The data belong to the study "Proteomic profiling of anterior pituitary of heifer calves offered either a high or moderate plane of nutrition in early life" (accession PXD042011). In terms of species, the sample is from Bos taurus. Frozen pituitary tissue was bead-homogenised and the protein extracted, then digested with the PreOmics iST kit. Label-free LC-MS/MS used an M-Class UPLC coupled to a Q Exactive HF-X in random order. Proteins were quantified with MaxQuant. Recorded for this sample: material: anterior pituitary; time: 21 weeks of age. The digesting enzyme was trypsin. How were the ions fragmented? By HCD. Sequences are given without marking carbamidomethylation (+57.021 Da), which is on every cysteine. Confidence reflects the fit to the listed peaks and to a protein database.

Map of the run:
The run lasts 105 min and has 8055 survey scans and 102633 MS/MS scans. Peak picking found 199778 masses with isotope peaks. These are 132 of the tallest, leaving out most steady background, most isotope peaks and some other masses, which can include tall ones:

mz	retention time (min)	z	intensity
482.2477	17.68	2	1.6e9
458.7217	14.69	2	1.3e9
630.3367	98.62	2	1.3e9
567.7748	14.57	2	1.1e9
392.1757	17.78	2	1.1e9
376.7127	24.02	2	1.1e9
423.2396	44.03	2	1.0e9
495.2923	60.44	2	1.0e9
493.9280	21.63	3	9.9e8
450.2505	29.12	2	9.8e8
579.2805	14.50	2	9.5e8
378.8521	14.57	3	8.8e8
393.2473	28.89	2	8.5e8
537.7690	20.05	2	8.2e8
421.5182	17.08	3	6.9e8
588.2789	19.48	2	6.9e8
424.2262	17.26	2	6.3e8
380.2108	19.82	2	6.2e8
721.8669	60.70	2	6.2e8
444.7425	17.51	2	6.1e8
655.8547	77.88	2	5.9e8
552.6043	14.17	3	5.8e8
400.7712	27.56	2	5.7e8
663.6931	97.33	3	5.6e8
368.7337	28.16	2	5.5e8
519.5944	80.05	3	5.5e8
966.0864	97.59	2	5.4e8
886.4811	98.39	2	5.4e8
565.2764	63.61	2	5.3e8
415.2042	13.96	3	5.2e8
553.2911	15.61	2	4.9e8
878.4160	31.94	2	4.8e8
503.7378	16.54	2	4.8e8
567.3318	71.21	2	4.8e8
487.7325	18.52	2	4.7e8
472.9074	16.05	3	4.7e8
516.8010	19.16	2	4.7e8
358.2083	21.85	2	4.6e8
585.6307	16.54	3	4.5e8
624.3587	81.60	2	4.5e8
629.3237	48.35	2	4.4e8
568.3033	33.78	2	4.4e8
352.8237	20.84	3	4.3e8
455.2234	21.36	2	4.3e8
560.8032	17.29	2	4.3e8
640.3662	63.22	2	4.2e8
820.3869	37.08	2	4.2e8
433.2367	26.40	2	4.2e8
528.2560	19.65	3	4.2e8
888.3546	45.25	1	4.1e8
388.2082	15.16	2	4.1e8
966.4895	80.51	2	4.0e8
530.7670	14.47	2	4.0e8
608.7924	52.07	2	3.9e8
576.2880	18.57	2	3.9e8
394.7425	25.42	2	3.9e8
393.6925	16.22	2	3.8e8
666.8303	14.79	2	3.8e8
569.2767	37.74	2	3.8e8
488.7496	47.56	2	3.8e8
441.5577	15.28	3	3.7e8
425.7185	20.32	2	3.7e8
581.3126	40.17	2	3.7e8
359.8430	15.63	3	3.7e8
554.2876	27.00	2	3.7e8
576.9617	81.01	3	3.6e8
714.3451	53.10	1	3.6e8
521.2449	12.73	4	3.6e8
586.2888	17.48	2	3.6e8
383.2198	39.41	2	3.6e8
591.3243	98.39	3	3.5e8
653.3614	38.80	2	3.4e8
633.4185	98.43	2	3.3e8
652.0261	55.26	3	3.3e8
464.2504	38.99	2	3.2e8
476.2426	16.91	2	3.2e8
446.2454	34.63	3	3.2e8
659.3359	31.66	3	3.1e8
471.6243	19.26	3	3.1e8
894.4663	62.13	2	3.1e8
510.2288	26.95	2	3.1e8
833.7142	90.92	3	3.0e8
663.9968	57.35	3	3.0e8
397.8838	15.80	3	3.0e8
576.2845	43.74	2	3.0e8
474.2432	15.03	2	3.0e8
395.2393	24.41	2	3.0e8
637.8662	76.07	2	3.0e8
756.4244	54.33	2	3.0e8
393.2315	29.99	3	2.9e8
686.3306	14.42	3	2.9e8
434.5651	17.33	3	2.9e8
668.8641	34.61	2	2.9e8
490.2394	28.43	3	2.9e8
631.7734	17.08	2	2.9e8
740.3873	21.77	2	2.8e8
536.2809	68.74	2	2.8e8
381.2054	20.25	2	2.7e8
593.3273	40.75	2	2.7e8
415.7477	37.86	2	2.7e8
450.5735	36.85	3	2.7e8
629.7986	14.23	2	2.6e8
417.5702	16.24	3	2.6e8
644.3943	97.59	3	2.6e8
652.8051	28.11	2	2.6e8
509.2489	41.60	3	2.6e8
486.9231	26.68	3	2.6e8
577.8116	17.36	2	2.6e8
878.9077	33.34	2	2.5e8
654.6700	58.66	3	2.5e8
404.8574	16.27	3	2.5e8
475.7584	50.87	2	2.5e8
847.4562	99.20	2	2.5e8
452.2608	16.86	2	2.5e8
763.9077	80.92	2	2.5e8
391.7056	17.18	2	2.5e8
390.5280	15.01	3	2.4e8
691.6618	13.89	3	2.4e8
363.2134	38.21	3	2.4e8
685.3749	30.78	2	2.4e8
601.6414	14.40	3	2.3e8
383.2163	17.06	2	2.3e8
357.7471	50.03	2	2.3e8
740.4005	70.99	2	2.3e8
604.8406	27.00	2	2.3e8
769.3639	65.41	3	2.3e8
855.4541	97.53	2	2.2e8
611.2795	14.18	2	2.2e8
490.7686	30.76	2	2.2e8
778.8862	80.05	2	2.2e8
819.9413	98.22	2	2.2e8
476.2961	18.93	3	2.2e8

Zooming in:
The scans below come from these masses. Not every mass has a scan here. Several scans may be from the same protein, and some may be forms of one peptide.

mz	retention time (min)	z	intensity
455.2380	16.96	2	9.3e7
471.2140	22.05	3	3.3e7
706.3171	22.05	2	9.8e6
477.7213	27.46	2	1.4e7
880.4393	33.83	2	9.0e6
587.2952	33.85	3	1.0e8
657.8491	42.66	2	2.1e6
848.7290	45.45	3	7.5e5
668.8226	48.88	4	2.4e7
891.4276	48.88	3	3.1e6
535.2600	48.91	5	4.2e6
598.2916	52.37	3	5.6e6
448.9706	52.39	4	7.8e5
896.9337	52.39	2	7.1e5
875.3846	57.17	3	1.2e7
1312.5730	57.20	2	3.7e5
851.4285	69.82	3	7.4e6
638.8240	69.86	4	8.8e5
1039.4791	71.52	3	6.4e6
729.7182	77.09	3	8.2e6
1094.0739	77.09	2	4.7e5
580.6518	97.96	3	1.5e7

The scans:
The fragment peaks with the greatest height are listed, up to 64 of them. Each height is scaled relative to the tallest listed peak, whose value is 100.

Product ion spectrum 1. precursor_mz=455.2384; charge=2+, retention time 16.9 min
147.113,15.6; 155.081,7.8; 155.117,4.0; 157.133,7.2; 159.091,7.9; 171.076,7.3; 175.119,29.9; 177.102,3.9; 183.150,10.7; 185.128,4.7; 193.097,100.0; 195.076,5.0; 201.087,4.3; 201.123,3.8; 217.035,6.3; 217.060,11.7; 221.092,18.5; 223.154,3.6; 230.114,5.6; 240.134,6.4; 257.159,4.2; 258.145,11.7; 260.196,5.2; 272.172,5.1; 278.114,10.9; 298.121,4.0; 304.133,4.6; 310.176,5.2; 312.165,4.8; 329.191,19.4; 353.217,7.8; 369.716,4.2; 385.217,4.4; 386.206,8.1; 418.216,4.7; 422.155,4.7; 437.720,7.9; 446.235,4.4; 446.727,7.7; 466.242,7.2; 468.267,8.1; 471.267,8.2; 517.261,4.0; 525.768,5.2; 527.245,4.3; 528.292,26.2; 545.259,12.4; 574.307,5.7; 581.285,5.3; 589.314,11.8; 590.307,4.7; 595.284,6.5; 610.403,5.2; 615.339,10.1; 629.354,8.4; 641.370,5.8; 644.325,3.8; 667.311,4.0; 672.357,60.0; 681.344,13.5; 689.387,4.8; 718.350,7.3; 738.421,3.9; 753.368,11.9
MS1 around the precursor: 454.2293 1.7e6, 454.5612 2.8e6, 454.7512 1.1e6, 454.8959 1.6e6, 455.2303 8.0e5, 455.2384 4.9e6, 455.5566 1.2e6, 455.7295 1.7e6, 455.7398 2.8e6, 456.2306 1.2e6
Leading candidate: GYGFRGPR
Conf.: 0.99
Other possibilities: none
Protein: a variant or close relative of Chromogranin-A (CHGA, P05059)
Fragment annotation:
175.119	y1 +R
272.172	y2 +P
329.191	y3 +G
689.387	y6 +GFR
221.092	b2 +GY
278.114	b3 +G
581.285	b5 +FR
312.165	y3-NH3
468.267	y4-NH3
615.339	y5-NH3
672.357	y6-NH3
418.216	y7-NH3(2+)
193.097	a2
446.235	precursor-H2O(2+)
446.727	precursor-NH3(2+)
155.081	int(GP)

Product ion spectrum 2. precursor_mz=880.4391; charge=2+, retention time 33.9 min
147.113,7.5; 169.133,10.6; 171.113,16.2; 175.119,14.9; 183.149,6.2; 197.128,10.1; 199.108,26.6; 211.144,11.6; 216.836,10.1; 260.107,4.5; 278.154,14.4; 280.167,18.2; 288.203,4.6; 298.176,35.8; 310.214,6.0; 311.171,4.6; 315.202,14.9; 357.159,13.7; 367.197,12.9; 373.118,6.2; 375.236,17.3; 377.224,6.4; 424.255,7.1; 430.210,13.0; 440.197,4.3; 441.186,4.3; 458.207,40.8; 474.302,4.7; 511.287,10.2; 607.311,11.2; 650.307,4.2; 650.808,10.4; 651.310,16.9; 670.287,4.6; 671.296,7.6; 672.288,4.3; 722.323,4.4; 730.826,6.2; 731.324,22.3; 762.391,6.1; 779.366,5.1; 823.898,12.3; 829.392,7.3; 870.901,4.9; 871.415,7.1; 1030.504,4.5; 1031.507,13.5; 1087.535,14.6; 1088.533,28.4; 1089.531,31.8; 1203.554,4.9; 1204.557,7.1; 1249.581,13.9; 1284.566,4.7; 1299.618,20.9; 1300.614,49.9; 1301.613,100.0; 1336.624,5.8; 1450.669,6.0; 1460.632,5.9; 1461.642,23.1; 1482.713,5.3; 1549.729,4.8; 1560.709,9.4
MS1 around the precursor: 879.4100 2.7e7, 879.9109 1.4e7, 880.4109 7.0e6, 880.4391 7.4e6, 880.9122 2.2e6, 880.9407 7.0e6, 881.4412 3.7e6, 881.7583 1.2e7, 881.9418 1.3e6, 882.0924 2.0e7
Leading candidate: LPVNSPMNKGDTEVMK
Conf.: 0.99
Other possibilities: none
Protein: Chromogranin-A (CHGA, P05059)
Fragment annotation:
147.113	y1 +K
278.154	y2 +M
377.224	y3 +V
607.311	y5 +TE
779.366	y7 +GD
1249.581	y11
1336.624	y12 +S
1450.669	y13 +N
1549.729	y14 +V
823.898	y15(2+) +P
211.144	b2 +LP
310.214	b3 +V
424.255	b4 +N
511.287	b5 +S
1482.713	b14
183.149	a2

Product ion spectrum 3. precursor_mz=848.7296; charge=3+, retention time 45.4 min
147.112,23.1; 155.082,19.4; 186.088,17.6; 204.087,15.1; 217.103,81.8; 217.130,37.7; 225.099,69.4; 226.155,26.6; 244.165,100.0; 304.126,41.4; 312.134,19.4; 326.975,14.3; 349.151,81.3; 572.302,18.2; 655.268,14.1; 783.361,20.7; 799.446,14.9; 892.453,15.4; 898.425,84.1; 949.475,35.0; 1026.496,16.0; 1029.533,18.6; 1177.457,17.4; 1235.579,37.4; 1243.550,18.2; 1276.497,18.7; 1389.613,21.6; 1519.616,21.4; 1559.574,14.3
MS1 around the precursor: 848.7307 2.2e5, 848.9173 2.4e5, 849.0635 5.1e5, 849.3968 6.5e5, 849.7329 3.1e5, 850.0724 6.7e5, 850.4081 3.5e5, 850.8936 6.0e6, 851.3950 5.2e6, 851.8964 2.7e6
Leading candidate: HSSYEDELSEVLEKPNDQAEPK
Conf.: 0.90
Other possibilities: none
Protein: Chromogranin-A (CHGA, P05059)
Fragment annotation:
147.112	y1 +K
244.165	y2 +P
572.302	y5 +QAE
898.425	y8 +PND
225.099	b2 +HS
312.134	b3 +S
1177.457	b10
1389.613	b12 +VL
226.155	y2-H2O
783.361	y7-H2O
1026.496	y18-H2O(2+)
655.268	int(PNDQAE)

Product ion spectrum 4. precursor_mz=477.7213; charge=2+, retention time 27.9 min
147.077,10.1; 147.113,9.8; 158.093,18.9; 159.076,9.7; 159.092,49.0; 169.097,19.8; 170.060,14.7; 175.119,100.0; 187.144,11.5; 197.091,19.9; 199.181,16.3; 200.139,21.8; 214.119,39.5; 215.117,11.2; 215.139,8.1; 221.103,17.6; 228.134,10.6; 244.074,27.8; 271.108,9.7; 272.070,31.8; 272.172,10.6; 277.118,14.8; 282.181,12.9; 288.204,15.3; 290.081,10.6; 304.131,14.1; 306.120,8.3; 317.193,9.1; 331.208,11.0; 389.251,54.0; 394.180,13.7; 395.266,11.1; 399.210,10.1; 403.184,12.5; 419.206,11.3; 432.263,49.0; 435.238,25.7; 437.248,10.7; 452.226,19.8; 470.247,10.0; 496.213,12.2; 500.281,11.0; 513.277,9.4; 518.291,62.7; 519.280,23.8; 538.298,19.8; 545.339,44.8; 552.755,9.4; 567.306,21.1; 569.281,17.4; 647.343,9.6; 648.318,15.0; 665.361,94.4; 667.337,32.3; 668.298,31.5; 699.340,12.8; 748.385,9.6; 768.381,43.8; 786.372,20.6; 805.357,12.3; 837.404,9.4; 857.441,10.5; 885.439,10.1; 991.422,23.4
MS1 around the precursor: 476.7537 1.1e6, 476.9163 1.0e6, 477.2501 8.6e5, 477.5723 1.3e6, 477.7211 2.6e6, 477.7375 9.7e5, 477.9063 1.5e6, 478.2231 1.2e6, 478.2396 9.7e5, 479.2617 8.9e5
Leading candidate: ECFETLR
Conf.: 0.99
Other possibilities: none
Protein: Chromogranin-A (CHGA, P05059)
Fragment annotation:
175.119	y1 +R
288.204	y2 +L
389.251	y3 +T
518.291	y4 +E
665.361	y5 +F
290.081	b2 +EC
158.093	y1-NH3
500.281	y4-H2O
272.070	b2-H2O

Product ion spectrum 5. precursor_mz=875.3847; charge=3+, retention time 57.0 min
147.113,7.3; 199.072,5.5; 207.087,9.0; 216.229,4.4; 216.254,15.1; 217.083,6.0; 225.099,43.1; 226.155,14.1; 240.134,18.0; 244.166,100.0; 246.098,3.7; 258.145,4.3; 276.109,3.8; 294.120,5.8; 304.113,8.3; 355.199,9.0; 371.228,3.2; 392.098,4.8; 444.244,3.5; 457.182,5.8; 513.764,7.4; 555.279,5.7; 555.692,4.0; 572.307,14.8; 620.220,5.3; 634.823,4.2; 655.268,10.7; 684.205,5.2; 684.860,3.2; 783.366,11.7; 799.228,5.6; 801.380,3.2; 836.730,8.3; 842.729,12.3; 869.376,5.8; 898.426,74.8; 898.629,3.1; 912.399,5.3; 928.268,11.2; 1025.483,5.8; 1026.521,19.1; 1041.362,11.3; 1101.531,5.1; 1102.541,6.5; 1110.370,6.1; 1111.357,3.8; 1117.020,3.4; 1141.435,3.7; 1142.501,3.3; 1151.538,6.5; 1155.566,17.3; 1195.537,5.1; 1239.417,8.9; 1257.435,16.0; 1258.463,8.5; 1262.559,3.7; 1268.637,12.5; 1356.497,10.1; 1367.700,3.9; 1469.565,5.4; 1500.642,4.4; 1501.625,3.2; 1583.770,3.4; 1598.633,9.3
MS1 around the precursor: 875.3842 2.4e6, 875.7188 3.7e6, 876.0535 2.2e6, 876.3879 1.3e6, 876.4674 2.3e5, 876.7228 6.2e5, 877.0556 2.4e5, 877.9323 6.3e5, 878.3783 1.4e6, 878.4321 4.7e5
Relative to scan 3, this peptide measures about 79.97 Da heavier. Recurring here: scan 3's b2, y1, y2, y5 and y8. Moved by the same mass: scan 3's b3 to 392.098, b10 to 1257.435, b12 to 1469.565.
Leading candidate: HSS[Phospho]YEDELSEVLEKPNDQAEPK
Conf.: 0.95
Other possibilities: none
Protein: Chromogranin-A (CHGA, P05059)
Fragment annotation:
147.113	y1 +K
244.166	y2 +P
444.244	y4 +AE
572.307	y5 +Q
801.380	y7 +ND
898.426	y8 +P
1026.521	y9 +K
513.764	y9(2+)
1155.566	y10 +E
1268.637	y11 +L
634.823	y11(2+)
1367.700	y12 +V
1583.770	y14 +SE
1117.020	y19(2+)
225.099	b2 +HS
392.098	b3 +S[Phospho]
684.205	b5 +YE
799.228	b6 +D
928.268	b7 +E
1041.362	b8 +L
1257.435	b10 +SE
1356.497	b11 +V
1469.565	b12 +L
1598.633	b13 +E
912.399	b15(2+) +KP
226.155	y2-H2O
355.199	y3-H2O
555.279	y5-NH3
783.366	y7-H2O
1151.538	y20-H3PO4(2+)
207.087	b2-H2O
294.120	b3-H3PO4
457.182	b4-H3PO4
1110.370	b9-H2O
555.692	b9-H2O(2+)
1239.417	b10-H2O
620.220	b10-H2O(2+)
1500.642	b13-H3PO4
842.729	precursor-H3PO4(3+)
869.376	precursor-H2O(3+)
199.072	int(SE-H2O)
217.083	int(SE)
240.134	int(EK-H2O)
258.145	int(EK)
371.228	int(LEK)
655.268	int(PNDQAE)

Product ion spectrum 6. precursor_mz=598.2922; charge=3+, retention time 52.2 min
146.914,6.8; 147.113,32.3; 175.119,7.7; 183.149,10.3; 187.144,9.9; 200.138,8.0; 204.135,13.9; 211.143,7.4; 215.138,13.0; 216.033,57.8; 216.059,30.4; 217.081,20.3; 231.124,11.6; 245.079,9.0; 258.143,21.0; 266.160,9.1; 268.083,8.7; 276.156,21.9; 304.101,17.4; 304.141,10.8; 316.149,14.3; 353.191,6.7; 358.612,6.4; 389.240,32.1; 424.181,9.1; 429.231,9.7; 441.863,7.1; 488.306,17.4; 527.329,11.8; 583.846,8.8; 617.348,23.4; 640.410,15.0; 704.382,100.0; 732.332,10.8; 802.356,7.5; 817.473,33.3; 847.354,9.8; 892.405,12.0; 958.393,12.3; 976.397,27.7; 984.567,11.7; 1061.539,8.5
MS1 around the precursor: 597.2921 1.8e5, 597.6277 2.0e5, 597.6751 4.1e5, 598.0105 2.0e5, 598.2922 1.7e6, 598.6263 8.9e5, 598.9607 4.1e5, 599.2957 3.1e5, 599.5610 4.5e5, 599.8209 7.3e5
Leading candidate: KHSSYEDELSEVLEK
Conf.: 0.99
Other possibilities: none
Protein: Chromogranin-A (CHGA, P05059)
Fragment annotation:
147.113	y1 +K
276.156	y2 +E
389.240	y3 +L
488.306	y4 +V
617.348	y5 +E
704.382	y6 +S
817.473	y7 +L
1061.539	y9 +DE
266.160	b2 +KH
353.191	b3 +S
732.332	b6 +SYE
847.354	b7 +D
424.181	b7(2+)
976.397	b8 +E
258.143	y2-H2O
958.393	b8-H2O
217.081	int(SE)
245.079	int(ED)
316.149	int(SEV)
429.231	int(LSEV)

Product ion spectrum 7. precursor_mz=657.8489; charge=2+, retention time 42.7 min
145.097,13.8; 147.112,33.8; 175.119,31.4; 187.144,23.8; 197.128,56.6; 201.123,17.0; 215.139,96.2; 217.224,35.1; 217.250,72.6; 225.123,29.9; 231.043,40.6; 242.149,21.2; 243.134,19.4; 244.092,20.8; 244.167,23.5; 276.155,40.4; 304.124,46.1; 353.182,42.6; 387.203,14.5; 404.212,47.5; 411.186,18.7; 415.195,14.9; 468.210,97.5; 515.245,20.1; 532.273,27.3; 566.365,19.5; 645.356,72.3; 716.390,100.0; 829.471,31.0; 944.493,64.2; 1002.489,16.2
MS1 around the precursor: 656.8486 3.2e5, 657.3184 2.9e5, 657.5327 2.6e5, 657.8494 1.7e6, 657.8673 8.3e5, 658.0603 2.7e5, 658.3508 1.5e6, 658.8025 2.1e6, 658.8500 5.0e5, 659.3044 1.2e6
Leading candidate: ELQDLALQGAKE
Conf.: 0.99
Other possibilities: none
Protein: Chromogranin-A (CHGA, P05059)
Fragment annotation:
276.155	y2 +KE
404.212	y4 +GA
532.273	y5 +Q
645.356	y6 +L
716.390	y7 +A
829.471	y8 +L
944.493	y9 +D
243.134	b2 +EL
515.245	y5-NH3
225.123	b2-H2O
353.182	b3-H2O
468.210	b4-H2O
215.139	a2
242.149	int(LQ)
244.092	int(QD)

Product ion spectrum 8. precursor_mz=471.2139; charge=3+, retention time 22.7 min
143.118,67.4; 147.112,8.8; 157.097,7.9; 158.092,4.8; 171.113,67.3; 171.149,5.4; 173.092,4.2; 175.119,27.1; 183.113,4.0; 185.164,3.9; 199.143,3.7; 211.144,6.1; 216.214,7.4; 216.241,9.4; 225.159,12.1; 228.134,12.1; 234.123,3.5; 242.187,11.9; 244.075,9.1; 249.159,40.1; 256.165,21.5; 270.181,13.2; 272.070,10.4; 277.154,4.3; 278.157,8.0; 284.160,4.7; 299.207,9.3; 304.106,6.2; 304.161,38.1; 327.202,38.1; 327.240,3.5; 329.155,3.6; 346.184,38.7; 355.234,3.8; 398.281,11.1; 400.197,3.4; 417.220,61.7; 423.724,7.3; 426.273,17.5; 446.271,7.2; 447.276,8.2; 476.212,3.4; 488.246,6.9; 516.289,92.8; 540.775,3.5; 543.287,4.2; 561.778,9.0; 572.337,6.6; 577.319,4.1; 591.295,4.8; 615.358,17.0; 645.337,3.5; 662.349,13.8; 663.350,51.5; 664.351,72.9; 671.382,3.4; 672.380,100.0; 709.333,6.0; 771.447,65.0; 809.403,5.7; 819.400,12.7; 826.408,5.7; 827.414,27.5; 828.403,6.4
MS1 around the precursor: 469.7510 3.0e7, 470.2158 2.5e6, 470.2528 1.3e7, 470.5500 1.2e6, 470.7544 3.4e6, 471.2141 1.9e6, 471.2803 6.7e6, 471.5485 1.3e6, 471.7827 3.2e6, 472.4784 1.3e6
Leading candidate: ECFETLRGDER
Conf.: 0.90
Other possibilities: none
Protein: Chromogranin-A (CHGA, P05059)
Fragment annotation:
175.119	y1 +R
304.161	y2 +E
476.212	y4 +GD
423.724	y7(2+) +TLR
488.246	y8(2+) +E
561.778	y9(2+) +F
158.092	y1-NH3
272.070	b2-H2O
Likely co-fragmented peptide: AVVGVVAGGGR/2 at m/z 471.28, with b2 171.113, b3 270.181, b4 327.202, y4 346.184, y5 417.220, b5 426.273, y6 516.289, y7 615.358, y8 672.380, y9 771.447

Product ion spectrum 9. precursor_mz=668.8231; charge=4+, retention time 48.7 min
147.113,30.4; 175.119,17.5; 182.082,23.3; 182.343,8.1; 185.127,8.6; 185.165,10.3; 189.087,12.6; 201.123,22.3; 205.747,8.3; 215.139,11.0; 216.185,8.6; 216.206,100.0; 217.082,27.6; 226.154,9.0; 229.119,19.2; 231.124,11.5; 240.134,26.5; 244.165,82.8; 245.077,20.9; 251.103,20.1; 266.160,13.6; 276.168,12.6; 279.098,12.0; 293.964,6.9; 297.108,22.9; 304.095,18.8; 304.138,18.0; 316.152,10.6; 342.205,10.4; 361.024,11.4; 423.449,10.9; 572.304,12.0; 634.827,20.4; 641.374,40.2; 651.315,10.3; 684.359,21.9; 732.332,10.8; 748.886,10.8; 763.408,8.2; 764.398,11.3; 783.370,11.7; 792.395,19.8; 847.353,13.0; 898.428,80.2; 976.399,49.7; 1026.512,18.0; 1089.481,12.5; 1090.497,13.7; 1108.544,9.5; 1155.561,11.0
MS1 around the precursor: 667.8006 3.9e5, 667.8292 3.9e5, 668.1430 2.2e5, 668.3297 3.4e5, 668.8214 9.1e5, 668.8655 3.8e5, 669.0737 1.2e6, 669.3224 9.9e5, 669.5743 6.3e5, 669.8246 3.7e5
Against scan 3, the neutral mass is about 128.10 Da heavier. Shared peaks include scan 3's y1, y2, y5 and y8.
Leading candidate: KHSSYEDELSEVLEKPNDQAEPK
Conf.: 0.99
Other possibilities: none
Protein: Chromogranin-A (CHGA, P05059)
Fragment annotation:
147.113	y1 +K
244.165	y2 +P
572.304	y5 +QAE
898.428	y8 +PND
1026.512	y9 +K
1155.561	y10 +E
634.827	y11(2+) +L
684.359	y12(2+) +V
748.886	y13(2+) +E
792.395	y14(2+) +S
266.160	b2 +KH
732.332	b6
847.353	b7 +D
976.399	b8 +E
1089.481	b9 +L
226.154	y2-H2O
783.370	y7-H2O
189.087	int(SE-CO)
201.123	int(LS)
217.082	int(SE)
229.119	int(EV)
245.077	int(ED)
251.103	int(SY)
316.152	int(SEV)

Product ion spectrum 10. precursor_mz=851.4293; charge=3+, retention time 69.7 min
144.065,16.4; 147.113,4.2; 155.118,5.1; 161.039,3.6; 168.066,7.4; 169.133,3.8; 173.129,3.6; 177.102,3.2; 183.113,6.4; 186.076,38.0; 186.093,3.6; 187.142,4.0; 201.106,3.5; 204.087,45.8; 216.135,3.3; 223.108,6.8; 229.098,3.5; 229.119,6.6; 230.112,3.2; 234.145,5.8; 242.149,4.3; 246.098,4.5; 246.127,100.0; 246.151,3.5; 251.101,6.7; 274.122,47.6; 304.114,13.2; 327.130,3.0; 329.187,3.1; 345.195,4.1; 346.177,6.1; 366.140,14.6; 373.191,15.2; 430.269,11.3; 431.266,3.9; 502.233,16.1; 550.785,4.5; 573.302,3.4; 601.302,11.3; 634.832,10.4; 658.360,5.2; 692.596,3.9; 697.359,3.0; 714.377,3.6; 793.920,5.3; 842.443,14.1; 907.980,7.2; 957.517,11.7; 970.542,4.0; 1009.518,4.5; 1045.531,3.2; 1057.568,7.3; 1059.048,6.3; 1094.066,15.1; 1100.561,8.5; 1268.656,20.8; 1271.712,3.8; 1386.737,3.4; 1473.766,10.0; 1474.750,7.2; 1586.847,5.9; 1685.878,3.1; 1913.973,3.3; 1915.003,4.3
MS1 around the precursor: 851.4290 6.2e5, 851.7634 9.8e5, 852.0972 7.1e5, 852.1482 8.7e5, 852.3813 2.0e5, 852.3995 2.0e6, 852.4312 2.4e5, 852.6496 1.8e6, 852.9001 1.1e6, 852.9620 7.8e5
Leading candidate: CIVEVISDTLSKPSPMPVSK and O-linked sugar of composition HexNAc1Hex1 (+365.132 Da), position not fixed by the fragments
Conf.: 0.90
Other possibilities: none
Protein: Chromogranin-A (CHGA, P05059)
Fragment annotation:
147.113	y1 +K
234.145	y2 +S
430.269	y4 +PV
658.360	y6 +PM
842.443	y8 +PS
970.542	y9 +K
1057.568	y10 +S
1271.712	y12 +TL
1386.737	y13 +D
1473.766	y14 +S
1586.847	y15 +I
793.920	y15(2+)
907.980	y17(2+) +EV
957.517	y18(2+) +V
274.122	b2 +CI
373.191	b3 +V
502.233	b4 +E
601.302	b5 +V
714.377	b6 +I
216.135	y2-H2O
246.127	a2
345.195	a3
144.065	HexNAc fragment
168.066	HexNAc-2H2O
186.076	HexNAc-H2O
204.087	HexNAc
366.140	HexHexNAc
1094.066	Y0(2+)
229.119	int(VE)
304.114	int(SDT)

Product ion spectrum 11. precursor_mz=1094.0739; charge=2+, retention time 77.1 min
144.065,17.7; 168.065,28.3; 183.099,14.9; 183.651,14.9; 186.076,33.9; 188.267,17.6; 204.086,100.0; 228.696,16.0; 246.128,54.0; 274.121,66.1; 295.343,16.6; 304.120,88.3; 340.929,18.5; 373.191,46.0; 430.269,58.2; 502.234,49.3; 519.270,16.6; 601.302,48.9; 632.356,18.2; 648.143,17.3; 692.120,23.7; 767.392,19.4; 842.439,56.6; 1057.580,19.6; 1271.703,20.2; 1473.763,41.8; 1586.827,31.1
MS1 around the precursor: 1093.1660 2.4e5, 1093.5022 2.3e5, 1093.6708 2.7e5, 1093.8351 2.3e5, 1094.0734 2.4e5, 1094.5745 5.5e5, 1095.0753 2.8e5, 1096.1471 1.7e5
Leading candidate: CIVEVISDTLSKPSPMPVSK
Conf.: 0.90
Other possibilities: none
Protein: Chromogranin-A (CHGA, P05059)
Fragment annotation:
430.269	y4
842.439	y8
1057.580	y10 +SK
1271.703	y12 +TL
1473.763	y14 +SD
274.121	b2 +CI
373.191	b3 +V
502.234	b4 +E
601.302	b5 +V
246.128	a2

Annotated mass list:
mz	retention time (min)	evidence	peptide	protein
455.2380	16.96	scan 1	GYGFRGPR	a variant or close relative of CHGA
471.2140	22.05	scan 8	ECFETLRGDER	CHGA
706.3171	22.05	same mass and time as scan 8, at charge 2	ECFETLRGDER	CHGA
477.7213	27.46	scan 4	ECFETLR	CHGA
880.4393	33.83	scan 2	LPVNSPMNKGDTEVMK	CHGA
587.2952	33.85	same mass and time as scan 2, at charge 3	LPVNSPMNKGDTEVMK	CHGA
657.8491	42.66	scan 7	ELQDLALQGAKE	CHGA
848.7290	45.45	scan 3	HSSYEDELSEVLEKPNDQAEPK	CHGA
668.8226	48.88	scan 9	KHSSYEDELSEVLEKPNDQAEPK	CHGA
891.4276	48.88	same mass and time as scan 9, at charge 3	KHSSYEDELSEVLEKPNDQAEPK	CHGA
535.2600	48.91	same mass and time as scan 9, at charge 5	KHSSYEDELSEVLEKPNDQAEPK	CHGA
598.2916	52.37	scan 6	KHSSYEDELSEVLEK	CHGA
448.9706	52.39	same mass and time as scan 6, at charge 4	KHSSYEDELSEVLEK	CHGA
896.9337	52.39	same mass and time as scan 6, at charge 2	KHSSYEDELSEVLEK	CHGA
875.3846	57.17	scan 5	HSS[Phospho]YEDELSEVLEKPNDQAEPK	CHGA
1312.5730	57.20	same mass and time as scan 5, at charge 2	HSS[Phospho]YEDELSEVLEKPNDQAEPK	CHGA
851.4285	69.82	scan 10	CIVEVISDTLSKPSPMPVSK, carrying O-linked sugar of composition HexNAc1Hex1 (+365.132 Da) at an undetermined site	CHGA
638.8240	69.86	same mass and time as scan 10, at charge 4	CIVEVISDTLSKPSPMPVSK with O-linked sugar of composition HexNAc1Hex1 (+365.132 Da) (unlocalised)	CHGA
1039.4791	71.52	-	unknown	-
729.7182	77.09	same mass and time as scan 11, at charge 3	CIVEVISDTLSKPSPMPVSK	CHGA
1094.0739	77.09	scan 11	CIVEVISDTLSKPSPMPVSK	CHGA
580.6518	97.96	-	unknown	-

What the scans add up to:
- Scans 1, 2, 3, 4, 5, 6, 7, 8, 9, 10 and 11: 9 peptides of Chromogranin-A (CHGA, P05059) or of its close relatives.